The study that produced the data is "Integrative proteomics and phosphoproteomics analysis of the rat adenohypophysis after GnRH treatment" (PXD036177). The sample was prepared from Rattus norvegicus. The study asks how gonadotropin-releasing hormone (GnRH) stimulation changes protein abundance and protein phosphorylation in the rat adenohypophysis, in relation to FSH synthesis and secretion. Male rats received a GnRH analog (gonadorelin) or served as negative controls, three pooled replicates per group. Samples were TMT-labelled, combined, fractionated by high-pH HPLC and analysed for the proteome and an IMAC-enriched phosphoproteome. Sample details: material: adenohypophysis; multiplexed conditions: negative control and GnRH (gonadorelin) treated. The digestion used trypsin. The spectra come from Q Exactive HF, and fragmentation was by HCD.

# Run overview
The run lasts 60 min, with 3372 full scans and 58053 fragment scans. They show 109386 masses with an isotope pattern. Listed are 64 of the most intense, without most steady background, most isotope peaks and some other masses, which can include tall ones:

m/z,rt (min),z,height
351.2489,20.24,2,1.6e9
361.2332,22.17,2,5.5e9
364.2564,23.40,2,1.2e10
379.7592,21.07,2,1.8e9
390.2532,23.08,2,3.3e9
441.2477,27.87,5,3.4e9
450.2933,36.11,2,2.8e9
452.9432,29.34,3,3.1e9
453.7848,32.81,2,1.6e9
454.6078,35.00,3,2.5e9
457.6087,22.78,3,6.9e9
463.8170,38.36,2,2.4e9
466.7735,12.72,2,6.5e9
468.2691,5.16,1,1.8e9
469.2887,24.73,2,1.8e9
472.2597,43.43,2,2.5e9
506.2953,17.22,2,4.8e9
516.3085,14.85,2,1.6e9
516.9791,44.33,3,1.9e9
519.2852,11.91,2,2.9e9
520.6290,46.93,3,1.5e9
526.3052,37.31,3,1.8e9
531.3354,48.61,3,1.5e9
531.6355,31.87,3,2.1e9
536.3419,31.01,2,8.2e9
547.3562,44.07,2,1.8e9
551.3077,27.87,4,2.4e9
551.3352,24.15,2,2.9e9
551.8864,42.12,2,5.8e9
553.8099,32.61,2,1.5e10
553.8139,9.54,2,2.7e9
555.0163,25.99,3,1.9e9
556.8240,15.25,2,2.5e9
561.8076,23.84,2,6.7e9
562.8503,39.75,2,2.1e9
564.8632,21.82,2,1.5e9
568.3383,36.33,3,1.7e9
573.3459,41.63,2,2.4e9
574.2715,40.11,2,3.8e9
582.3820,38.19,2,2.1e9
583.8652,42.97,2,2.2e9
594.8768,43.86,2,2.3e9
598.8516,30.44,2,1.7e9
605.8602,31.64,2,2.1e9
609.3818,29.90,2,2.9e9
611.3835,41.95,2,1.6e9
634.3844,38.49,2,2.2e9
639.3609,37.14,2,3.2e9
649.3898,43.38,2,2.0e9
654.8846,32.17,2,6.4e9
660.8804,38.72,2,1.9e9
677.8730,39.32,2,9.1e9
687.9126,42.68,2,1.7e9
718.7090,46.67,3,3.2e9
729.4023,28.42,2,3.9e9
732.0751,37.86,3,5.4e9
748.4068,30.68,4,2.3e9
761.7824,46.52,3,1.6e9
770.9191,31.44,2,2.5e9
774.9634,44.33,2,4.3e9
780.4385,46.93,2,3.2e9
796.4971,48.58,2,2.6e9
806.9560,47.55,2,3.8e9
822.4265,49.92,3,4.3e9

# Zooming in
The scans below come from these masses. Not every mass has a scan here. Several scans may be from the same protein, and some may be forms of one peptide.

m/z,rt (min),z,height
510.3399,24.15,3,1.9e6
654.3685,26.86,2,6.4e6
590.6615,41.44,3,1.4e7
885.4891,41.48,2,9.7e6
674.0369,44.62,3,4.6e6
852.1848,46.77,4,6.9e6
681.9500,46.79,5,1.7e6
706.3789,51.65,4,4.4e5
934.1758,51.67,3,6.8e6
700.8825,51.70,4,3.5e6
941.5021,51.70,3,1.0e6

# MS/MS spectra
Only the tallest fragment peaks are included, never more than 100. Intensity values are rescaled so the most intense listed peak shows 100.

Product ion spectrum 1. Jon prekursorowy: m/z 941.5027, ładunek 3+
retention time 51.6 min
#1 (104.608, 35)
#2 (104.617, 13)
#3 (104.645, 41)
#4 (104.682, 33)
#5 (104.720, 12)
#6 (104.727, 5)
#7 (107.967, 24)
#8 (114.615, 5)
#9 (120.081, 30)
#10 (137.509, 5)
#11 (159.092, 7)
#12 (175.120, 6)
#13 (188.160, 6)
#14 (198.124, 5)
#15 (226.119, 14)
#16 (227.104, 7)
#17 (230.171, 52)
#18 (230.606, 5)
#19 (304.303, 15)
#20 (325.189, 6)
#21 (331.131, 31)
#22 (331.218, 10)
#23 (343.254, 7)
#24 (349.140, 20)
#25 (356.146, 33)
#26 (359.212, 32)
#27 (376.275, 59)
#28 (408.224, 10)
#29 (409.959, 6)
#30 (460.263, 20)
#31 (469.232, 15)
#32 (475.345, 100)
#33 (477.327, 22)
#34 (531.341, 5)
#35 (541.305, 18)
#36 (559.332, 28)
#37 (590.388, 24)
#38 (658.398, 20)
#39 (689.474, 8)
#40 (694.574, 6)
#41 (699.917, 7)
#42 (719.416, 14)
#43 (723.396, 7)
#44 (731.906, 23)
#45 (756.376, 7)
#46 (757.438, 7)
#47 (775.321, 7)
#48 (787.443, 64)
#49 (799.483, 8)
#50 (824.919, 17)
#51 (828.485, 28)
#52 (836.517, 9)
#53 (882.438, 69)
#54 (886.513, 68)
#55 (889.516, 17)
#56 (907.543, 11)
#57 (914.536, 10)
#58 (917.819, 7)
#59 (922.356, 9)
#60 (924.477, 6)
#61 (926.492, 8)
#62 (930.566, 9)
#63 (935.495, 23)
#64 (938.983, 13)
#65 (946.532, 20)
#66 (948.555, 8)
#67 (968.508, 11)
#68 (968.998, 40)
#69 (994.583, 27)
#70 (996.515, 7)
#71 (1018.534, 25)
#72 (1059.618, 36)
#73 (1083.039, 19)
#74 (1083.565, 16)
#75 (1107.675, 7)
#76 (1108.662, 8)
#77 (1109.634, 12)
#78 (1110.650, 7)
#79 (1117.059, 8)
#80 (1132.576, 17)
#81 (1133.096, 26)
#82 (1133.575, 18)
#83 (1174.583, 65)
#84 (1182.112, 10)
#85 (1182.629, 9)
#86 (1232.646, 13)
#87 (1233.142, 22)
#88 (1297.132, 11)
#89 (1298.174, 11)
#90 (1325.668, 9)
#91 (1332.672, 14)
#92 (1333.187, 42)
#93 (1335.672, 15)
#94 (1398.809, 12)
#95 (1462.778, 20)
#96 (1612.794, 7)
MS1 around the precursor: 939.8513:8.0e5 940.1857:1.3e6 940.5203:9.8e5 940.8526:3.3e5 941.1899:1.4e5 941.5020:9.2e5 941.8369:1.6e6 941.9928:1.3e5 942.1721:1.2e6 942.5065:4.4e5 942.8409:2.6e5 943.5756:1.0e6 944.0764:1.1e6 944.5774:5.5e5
Matched peaks:
376.275 → y1
475.345 → y2
719.416 → y4
889.516 → y6
946.532 → y7
1059.618 → y8
1325.668 → y10
756.376 → y11 2+
1612.794 → y12
968.998 → y15 2+
1018.534 → y16 2+
1083.039 → y17 2+
1132.576 → y18 2+
1182.112 → y19 2+
1232.646 → y20 2+
359.212 → b1
460.263 → b2
559.332 → b3
658.398 → b4
787.443 → b5
886.513 → b6
331.218 → a1
531.341 → a3
935.495 → prec-H2O 3+
325.189 → int VPQ
159.092 → Imm-W
230.171 → cleaved tag
1233.142 → y20 2+ isotope
Shortlist:
- (tmt)-ETVVEVPQVTWEDIGGLEDVK(tmt) + a sodium ion in place of a proton (+21.982 Da) (site open) 0.90
Source protein: Transitional endoplasmic reticulum ATPase (Vcp, P46462)

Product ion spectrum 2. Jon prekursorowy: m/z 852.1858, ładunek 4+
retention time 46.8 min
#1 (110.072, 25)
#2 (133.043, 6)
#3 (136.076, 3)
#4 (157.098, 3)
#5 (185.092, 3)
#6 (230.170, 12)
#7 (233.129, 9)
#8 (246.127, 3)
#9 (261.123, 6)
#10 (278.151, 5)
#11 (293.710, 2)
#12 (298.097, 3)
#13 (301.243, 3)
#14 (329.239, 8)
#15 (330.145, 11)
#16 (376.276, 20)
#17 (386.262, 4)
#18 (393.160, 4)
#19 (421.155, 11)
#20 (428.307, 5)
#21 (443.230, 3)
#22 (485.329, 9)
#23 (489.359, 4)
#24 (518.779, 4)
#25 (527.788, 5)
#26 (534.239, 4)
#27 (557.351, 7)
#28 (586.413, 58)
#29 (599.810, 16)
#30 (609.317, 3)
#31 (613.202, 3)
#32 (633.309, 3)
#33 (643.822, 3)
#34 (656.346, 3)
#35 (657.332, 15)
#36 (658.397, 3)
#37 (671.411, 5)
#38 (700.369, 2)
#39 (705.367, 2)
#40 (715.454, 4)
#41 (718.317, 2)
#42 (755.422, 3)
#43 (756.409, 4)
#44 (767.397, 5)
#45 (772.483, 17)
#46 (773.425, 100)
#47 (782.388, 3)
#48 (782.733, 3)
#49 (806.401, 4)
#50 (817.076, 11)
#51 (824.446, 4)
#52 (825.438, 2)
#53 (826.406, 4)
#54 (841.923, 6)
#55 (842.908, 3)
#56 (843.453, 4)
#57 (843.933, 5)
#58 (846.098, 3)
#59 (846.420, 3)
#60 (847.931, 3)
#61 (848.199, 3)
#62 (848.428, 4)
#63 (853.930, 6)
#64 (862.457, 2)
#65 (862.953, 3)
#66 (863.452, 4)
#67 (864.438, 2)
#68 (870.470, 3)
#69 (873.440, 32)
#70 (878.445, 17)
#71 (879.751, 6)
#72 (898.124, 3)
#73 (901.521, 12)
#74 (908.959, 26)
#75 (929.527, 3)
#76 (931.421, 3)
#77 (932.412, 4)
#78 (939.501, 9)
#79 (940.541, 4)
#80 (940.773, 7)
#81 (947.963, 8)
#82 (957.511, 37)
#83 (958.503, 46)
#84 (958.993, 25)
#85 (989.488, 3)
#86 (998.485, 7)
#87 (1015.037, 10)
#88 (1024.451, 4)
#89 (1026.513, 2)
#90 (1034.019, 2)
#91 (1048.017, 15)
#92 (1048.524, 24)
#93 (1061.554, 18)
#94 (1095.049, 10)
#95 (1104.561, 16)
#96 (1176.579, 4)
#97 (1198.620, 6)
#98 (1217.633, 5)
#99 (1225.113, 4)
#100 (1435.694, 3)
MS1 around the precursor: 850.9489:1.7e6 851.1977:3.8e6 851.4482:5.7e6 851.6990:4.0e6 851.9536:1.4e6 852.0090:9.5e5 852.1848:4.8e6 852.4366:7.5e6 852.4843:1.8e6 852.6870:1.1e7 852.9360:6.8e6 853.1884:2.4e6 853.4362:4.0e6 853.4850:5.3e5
Matched peaks:
376.276 → y1
489.359 → y2
586.413 → y3
293.710 → y3 2+
715.454 → y4
772.483 → y5
901.521 → y6
1061.554 → y7
1198.620 → y8
599.810 → y8 2+
656.346 → y9 2+
756.409 → y11 2+
873.440 → y13 2+
908.959 → y14 2+
958.503 → y15 2+
1015.037 → y16 2+
1095.049 → y17 2+
1176.579 → y18 2+
1225.113 → y19 2+
817.076 → y19 3+
878.445 → y21 3+
329.239 → b1
428.307 → b2
557.351 → b3
658.397 → b4
773.425 → b5
870.470 → b6
957.511 → b7
1217.633 → b9
864.438 → y13-H2O 2+
755.422 → b5-H2O
939.501 → b7-H2O
301.243 → a1
847.931 → prec-NH3 4+
157.098 → int PS-CO
185.092 → int PS
233.129 → int PY-CO
261.123 → int PY
298.097 → int HC(cam)
421.155 → int PYC(cam)
534.239 → int PYC(cam)I
633.309 → int PYC(cam)IV
110.072 → Imm-H
133.043 → Imm-C(cam)
136.076 → Imm-Y
230.170 → cleaved tag
Shortlist:
- (tmt)-VVETDPSPYC(cam)IVAPDTVIHC(cam)EGEPIK(tmt) with a sodium ion in place of a proton (+21.982 Da); the site is not settled 0.90
Source protein: Transitional endoplasmic reticulum ATPase (Vcp, P46462)

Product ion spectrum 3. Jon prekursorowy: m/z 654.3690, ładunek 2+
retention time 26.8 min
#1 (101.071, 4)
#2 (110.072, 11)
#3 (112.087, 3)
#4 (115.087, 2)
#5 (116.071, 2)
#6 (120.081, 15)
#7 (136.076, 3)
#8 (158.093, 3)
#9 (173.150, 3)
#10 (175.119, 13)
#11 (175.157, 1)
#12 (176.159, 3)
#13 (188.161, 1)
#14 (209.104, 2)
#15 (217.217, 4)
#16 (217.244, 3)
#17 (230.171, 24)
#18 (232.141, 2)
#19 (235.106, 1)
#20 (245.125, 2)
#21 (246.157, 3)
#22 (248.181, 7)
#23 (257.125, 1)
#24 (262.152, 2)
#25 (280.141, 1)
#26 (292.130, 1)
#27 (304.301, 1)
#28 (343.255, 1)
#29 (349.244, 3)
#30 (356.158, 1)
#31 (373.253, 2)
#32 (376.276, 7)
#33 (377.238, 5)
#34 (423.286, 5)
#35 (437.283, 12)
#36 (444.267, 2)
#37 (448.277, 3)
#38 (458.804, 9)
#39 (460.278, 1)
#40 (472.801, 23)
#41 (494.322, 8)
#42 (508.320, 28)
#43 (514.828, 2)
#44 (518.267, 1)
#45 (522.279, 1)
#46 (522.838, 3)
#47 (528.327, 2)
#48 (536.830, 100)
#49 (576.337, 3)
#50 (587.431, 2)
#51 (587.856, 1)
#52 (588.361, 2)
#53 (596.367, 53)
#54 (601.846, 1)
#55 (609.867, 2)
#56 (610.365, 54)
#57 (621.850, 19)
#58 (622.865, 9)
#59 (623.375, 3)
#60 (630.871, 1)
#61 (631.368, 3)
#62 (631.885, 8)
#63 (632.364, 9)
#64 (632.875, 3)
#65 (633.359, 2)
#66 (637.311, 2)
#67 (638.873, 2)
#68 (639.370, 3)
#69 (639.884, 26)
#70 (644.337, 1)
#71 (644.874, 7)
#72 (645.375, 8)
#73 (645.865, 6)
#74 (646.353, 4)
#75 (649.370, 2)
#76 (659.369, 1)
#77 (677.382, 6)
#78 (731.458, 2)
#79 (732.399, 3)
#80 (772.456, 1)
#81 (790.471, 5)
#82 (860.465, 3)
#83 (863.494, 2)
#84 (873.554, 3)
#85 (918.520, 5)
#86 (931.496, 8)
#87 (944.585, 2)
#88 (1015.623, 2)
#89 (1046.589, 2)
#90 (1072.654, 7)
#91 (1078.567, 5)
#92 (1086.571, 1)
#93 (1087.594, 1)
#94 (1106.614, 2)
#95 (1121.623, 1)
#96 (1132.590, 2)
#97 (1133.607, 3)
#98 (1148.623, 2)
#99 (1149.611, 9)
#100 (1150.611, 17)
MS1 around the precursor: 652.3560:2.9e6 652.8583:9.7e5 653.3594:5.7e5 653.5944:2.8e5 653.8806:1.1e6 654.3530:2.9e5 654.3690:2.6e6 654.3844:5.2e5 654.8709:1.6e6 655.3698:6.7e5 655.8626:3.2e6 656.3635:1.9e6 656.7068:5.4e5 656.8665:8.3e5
Matched peaks:
175.119 → y1
262.152 → y2
518.267 → y4
732.399 → y6
860.465 → y7
931.496 → y8
377.238 → b1
448.277 → b2
576.337 → b3
677.382 → b4
790.471 → b5
918.520 → b6
1046.589 → b7
1133.607 → b8
158.093 → y1-NH3
245.125 → y2-NH3
659.369 → b4-H2O
772.456 → b5-H2O
349.244 → a1
645.865 → prec-NH3 2+
101.071 → Imm-Q
112.087 → Imm-R-NH3
120.081 → Imm-F
230.171 → cleaved tag
Shortlist:
- (tmt)-FAQTLQQSR 0.90
Source protein: Transitional endoplasmic reticulum ATPase (Vcp, P46462)

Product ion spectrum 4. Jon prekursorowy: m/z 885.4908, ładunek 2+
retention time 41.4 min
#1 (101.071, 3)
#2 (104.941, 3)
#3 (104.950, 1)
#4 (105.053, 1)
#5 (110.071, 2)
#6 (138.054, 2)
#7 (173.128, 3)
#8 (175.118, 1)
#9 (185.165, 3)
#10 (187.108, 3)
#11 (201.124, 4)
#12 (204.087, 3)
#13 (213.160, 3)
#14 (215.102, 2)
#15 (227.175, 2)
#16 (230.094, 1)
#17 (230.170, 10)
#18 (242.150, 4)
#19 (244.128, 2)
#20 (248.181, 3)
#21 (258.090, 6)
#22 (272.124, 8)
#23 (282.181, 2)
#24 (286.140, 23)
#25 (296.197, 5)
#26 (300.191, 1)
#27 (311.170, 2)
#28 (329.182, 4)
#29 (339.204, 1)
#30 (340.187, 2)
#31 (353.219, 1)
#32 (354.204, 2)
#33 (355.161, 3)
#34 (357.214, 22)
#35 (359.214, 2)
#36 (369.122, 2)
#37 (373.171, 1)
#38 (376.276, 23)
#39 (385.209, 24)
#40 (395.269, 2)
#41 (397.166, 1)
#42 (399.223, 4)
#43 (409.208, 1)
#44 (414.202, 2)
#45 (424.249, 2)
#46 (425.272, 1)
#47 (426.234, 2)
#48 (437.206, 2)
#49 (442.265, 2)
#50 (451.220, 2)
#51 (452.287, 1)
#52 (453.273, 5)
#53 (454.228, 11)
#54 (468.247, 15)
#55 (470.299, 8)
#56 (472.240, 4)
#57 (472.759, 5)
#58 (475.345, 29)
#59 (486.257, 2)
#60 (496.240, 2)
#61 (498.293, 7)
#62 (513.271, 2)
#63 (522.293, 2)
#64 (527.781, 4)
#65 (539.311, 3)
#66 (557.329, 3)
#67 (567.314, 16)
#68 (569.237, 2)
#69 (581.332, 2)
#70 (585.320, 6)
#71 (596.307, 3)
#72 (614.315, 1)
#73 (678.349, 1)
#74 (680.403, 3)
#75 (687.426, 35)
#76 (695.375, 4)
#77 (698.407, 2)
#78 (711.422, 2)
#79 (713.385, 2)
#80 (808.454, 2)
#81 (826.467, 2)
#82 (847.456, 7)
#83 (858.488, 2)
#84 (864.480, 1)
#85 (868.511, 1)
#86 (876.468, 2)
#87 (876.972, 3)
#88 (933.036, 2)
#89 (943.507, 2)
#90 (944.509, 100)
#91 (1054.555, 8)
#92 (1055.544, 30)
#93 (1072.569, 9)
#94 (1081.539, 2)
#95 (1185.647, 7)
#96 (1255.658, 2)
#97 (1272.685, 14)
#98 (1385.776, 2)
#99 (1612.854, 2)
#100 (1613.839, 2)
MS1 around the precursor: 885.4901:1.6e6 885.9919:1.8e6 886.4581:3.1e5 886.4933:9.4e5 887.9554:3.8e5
Matched peaks:
376.276 → y1
475.345 → y2
687.426 → y4
847.456 → y5
944.509 → y6
1072.569 → y7
1185.647 → y8
1272.685 → y9
1385.776 → y10
286.140 → b3
385.209 → b4
498.293 → b5
585.320 → b6
698.407 → b7
826.467 → b8
1054.555 → y7-H2O
1055.544 → y7-NH3
527.781 → y7-H2O 2+
1255.658 → y9-NH3
567.314 → b6-H2O
680.403 → b7-H2O
808.454 → b8-H2O
357.214 → a4
470.299 → a5
557.329 → a6
876.972 → prec-NH3 2+
173.128 → int IS-CO
185.165 → int VI-CO
187.108 → int DV-CO
201.124 → int IS
213.160 → int VI
215.102 → int DV
230.094 → int PC(cam)-CO
242.150 → int IQ
258.090 → int PC(cam)
272.124 → int GDV
282.181 → int VIS-H2O
300.191 → int VIS
311.170 → int SIQ-H2O
329.182 → int SIQ
339.204 → int IQP
426.234 → int SIQP
442.265 → int ISIQ
569.237 → int PC(cam)PDV
101.071 → Imm-Q
230.170 → cleaved tag
Shortlist:
- LGDVISIQPC(cam)PDVK(tmt) 0.99
Source protein: Transitional endoplasmic reticulum ATPase (Vcp, P46462)

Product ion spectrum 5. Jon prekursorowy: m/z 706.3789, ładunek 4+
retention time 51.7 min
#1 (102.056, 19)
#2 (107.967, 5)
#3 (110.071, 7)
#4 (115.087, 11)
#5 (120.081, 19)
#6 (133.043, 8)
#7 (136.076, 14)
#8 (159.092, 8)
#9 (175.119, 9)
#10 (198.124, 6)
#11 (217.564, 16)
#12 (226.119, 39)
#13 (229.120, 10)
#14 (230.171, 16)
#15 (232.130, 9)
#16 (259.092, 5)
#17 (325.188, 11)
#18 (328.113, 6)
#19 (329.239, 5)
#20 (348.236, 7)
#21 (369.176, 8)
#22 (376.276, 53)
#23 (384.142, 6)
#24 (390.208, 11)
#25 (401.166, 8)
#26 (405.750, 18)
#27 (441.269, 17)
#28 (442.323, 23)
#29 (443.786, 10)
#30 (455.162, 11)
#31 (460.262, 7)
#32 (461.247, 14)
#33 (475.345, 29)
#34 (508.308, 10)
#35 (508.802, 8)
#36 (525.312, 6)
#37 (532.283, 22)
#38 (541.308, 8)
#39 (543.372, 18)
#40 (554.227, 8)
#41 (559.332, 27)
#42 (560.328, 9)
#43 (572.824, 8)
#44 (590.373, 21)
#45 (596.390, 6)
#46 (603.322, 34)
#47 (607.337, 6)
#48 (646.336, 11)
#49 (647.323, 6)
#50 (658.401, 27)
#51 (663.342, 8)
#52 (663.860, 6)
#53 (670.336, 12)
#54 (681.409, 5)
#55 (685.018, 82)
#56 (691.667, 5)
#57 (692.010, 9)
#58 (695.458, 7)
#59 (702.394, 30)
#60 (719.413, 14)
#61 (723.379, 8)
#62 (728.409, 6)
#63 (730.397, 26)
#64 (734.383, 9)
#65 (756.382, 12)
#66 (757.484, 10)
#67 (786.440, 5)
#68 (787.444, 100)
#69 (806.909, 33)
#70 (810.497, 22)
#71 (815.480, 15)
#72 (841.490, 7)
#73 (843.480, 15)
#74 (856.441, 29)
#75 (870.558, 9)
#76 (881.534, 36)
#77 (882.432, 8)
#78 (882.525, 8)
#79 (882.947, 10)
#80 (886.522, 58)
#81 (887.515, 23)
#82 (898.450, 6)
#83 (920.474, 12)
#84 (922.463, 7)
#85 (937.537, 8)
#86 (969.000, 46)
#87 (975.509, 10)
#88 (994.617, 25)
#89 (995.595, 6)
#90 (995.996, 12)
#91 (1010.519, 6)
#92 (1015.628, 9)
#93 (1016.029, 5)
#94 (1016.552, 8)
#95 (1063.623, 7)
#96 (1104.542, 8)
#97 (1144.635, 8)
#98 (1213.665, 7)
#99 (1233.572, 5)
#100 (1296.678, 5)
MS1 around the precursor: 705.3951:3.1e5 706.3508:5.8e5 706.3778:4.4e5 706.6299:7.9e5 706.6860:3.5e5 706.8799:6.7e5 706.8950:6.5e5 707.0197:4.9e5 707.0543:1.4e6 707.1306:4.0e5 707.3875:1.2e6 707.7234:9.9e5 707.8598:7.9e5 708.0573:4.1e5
The same neutral mass as scan 1, at another charge and at about the same time. The peaks in common include scan 1's b3, b4, b5, y1, y2, y4, y11 2+ and y15 2+.
Matched peaks:
376.276 → y1
475.345 → y2
590.373 → y3
719.413 → y4
663.342 → y10 2+
756.382 → y11 2+
806.909 → y12 2+
856.441 → y13 2+
920.474 → y14 2+
969.000 → y15 2+
460.262 → b2
559.332 → b3
658.401 → b4
787.444 → b5
702.394 → y4-NH3
815.480 → y5-NH3
325.188 → int VPQ
102.056 → Imm-E
159.092 → Imm-W
230.171 → cleaved tag
Shortlist:
- (tmt)-ETVVEVPQVTWEDIGGLEDVK(tmt), carrying a sodium ion in place of a proton (+21.982 Da) at an undetermined site 0.90
Source protein: Transitional endoplasmic reticulum ATPase (Vcp, P46462)

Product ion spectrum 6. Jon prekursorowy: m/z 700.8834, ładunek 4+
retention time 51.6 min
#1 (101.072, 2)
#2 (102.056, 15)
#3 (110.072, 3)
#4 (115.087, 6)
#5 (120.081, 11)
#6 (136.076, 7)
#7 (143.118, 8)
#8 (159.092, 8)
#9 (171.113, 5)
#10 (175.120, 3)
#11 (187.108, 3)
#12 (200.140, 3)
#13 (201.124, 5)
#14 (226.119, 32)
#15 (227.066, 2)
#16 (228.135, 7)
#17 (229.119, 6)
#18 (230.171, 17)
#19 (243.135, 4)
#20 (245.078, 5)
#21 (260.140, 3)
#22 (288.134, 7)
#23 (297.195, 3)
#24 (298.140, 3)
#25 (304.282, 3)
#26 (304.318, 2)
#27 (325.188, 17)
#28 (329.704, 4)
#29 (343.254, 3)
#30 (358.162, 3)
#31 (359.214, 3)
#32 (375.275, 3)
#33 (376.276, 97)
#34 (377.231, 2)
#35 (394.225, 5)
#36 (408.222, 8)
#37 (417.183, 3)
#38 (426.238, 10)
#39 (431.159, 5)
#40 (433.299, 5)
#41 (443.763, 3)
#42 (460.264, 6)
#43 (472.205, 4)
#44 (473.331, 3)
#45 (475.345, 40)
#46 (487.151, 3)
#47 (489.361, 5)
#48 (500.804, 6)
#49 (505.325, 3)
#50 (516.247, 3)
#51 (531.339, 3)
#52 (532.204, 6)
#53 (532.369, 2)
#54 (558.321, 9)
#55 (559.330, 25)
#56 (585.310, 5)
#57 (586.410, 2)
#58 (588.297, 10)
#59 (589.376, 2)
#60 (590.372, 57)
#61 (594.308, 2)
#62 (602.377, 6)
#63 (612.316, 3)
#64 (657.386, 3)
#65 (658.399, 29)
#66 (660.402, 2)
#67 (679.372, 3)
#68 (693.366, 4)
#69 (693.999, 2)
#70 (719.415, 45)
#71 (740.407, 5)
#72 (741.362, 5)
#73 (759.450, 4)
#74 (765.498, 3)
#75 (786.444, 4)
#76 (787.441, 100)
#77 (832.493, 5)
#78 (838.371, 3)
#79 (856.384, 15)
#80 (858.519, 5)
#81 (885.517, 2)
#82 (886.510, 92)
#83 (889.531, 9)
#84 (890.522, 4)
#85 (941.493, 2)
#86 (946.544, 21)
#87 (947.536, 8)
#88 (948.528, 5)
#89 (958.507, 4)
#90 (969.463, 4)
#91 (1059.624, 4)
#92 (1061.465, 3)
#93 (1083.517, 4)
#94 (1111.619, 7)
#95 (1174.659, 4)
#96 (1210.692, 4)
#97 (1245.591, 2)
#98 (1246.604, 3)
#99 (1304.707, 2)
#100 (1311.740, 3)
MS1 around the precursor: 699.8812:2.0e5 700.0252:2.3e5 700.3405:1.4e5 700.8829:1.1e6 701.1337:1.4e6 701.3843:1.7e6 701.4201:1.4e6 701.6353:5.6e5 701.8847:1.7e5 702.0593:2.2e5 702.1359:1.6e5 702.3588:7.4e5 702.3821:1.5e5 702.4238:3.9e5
Relative to scan 1, the neutral mass is about 21.98 Da lighter. The peaks in common include that scan's b4, b5, b6, y1, y2, y4, y7 and y8.
Matched peaks:
376.276 → y1
475.345 → y2
590.372 → y3
719.415 → y4
832.493 → y5
946.544 → y7
1059.624 → y8
1174.659 → y9
359.214 → b1
460.264 → b2
559.330 → b3
658.399 → b4
787.441 → b5
886.510 → b6
1111.619 → b8
1210.692 → b9
1311.740 → b10
531.339 → a3
759.450 → a5
858.519 → a6
143.118 → int IG-CO
171.113 → int IG
200.140 → int QV-CO
201.124 → int TV
226.119 → int PQ
227.066 → int ED-H2O
228.135 → int QV
229.119 → int VE
243.135 → int LE
245.078 → int ED
260.140 → int TW-CO
288.134 → int TW
325.188 → int VPQ
358.162 → int EDI
426.238 → int PQVT
431.159 → int WED
516.247 → int VTWE
532.204 → int TWED
612.316 → int PQVTW
741.362 → int PQVTWE
101.072 → Imm-Q
102.056 → Imm-E
159.092 → Imm-W
230.171 → cleaved tag
Shortlist:
- (tmt)-ETVVEVPQVTWEDIGGLEDVK(tmt) 0.99
Source protein: Transitional endoplasmic reticulum ATPase (Vcp, P46462)

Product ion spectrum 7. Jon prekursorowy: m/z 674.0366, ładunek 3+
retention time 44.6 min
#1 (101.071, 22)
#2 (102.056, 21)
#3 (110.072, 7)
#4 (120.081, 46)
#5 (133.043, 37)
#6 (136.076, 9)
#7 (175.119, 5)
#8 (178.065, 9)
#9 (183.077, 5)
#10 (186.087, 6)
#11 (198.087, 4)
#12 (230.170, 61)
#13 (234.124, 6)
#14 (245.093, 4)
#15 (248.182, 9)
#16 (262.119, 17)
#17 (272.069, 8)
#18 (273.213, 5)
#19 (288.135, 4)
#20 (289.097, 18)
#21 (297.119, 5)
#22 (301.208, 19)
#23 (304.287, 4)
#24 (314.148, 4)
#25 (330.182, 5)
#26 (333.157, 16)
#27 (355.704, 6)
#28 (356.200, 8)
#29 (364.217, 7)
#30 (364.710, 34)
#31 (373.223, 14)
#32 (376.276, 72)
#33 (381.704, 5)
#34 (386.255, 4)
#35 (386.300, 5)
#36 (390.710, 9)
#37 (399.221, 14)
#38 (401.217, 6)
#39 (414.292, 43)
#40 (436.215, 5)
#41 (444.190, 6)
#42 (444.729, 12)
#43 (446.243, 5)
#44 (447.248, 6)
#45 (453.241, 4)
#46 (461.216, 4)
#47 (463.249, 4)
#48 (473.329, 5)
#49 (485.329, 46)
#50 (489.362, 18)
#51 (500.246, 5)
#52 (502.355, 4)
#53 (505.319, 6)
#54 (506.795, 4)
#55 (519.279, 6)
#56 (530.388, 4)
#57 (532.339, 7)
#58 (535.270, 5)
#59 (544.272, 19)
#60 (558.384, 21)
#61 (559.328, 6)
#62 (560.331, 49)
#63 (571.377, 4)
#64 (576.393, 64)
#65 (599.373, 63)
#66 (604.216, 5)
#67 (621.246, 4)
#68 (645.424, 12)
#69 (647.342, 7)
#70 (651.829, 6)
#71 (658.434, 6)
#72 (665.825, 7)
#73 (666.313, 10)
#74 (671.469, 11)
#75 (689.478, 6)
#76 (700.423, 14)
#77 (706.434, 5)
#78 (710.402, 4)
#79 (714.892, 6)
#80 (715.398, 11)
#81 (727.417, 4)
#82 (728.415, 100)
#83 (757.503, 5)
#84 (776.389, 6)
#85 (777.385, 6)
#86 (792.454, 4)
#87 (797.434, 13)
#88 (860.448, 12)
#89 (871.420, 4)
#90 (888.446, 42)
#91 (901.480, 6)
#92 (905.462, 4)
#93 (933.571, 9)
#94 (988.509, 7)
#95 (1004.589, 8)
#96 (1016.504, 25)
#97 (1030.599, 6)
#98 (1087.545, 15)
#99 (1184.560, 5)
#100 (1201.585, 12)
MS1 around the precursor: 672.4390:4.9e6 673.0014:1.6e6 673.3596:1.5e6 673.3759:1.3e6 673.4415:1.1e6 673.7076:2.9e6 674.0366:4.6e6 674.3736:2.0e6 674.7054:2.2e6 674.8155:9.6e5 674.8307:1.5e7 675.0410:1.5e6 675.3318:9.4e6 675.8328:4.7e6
Matched peaks:
376.276 → y1
489.362 → y2
576.393 → y3
689.478 → y4
933.571 → y6
860.448 → y13 2+
301.208 → b1
414.292 → b2
485.329 → b3
599.373 → b4
728.415 → b5
888.446 → b6
1016.504 → b7
1087.545 → b8
1184.560 → b9
558.384 → y3-H2O
671.469 → y4-H2O
710.402 → b5-H2O
871.420 → b6-NH3
273.213 → a1
386.300 → a2
571.377 → a4
700.423 → a5
988.509 → a7
186.087 → int AN
245.093 → int N(-nh3)F
289.097 → int C(cam)Q
297.119 → int QAN(-nh3)
444.190 → int QAN(-nh3)F
101.071 → Imm-Q
102.056 → Imm-E
120.081 → Imm-F
133.043 → Imm-C(cam)
230.170 → cleaved tag
Shortlist:
- (tmt)-AIANEC(cam)QAN(-nh3)FISIK(tmt) 0.70
- other 0.30
Source protein: Transitional endoplasmic reticulum ATPase (Vcp, P46462), if the peptide is right

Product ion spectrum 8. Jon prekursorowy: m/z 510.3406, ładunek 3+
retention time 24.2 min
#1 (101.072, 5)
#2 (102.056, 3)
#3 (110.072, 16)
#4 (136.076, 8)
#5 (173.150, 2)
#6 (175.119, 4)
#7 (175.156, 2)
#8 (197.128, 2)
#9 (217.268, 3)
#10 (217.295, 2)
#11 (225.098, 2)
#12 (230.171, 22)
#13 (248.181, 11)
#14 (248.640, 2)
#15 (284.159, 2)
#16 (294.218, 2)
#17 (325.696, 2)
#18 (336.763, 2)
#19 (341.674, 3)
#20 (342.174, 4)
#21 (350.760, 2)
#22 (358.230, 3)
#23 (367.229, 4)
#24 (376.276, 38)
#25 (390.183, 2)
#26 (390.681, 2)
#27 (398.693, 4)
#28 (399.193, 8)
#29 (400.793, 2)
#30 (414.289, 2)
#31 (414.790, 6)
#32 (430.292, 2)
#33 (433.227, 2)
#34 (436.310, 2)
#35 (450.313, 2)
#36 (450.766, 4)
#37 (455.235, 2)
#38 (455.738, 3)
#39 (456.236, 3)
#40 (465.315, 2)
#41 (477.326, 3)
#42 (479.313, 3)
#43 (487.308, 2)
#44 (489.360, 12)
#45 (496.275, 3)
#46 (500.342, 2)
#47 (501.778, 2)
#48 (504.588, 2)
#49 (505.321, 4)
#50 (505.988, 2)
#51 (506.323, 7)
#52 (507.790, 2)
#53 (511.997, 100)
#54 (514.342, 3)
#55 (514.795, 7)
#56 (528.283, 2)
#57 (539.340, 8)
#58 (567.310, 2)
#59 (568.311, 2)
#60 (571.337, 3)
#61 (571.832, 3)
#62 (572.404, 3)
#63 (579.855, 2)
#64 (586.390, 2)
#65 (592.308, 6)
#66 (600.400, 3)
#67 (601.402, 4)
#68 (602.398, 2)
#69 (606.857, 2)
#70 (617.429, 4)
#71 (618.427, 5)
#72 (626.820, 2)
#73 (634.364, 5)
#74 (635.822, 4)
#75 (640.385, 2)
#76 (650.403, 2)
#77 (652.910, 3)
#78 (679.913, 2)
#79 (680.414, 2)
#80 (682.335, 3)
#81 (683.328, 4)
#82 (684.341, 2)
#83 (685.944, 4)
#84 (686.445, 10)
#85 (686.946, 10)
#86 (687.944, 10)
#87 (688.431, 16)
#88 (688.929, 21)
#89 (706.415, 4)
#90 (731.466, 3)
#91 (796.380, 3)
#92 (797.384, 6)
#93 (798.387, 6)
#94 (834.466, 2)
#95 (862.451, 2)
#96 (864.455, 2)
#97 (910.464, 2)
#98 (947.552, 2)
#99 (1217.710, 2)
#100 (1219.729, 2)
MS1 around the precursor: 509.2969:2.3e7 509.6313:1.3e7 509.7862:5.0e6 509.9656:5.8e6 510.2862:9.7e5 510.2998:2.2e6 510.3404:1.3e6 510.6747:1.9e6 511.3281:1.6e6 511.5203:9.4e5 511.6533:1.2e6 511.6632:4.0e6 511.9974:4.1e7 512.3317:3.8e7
Matched peaks:
376.276 → y1
572.404 → y3
586.390 → y6 2+
358.230 → b1
414.790 → b3 2+
479.313 → b4 2+
101.072 → Imm-Q
102.056 → Imm-E
230.171 → cleaved tag
Shortlist:
- (tmt)-QIK(tmt)EPVK(tmt) 0.80
- other 0.20
Source protein: PHD finger protein 14 (Phf14, A0A0G2K7P2), if the peptide is right

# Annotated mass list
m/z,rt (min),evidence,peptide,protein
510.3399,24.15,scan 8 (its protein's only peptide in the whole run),(tmt)-QIK(tmt)EPVK(tmt) (uncertain),"Phf14, if the peptide is right (rests on one peptide)"
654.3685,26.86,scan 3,(tmt)-FAQTLQQSR,Vcp
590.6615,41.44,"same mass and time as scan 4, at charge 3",LGDVISIQPC(cam)PDVK(tmt),Vcp
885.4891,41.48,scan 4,LGDVISIQPC(cam)PDVK(tmt),Vcp
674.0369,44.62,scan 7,(tmt)-AIANEC(cam)QAN(-nh3)FISIK(tmt) (uncertain),"Vcp, if the peptide is right"
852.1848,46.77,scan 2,(tmt)-VVETDPSPYC(cam)IVAPDTVIHC(cam)EGEPIK(tmt) with a sodium ion in place of a proton (+21.982 Da); the site is not settled,Vcp
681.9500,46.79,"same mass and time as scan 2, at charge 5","(tmt)-VVETDPSPYC(cam)IVAPDTVIHC(cam)EGEPIK(tmt), carrying a sodium ion in place of a proton (+21.982 Da) at an undetermined site",Vcp
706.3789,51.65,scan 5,(tmt)-ETVVEVPQVTWEDIGGLEDVK(tmt) + a sodium ion in place of a proton (+21.982 Da) (site open),Vcp
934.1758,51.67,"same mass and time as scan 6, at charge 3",(tmt)-ETVVEVPQVTWEDIGGLEDVK(tmt),Vcp
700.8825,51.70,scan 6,(tmt)-ETVVEVPQVTWEDIGGLEDVK(tmt),Vcp
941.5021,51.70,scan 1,"(tmt)-ETVVEVPQVTWEDIGGLEDVK(tmt), carrying a sodium ion in place of a proton (+21.982 Da) at an undetermined site",Vcp

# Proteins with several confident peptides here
- Scans 1, 2, 3, 4, 5 and 6: 4 peptides of Transitional endoplasmic reticulum ATPase (Vcp, P46462). These scans cover residues 96-109, 165-190, 466-486 and 758-766 of its 806 residues. Scan 7 may belong here too.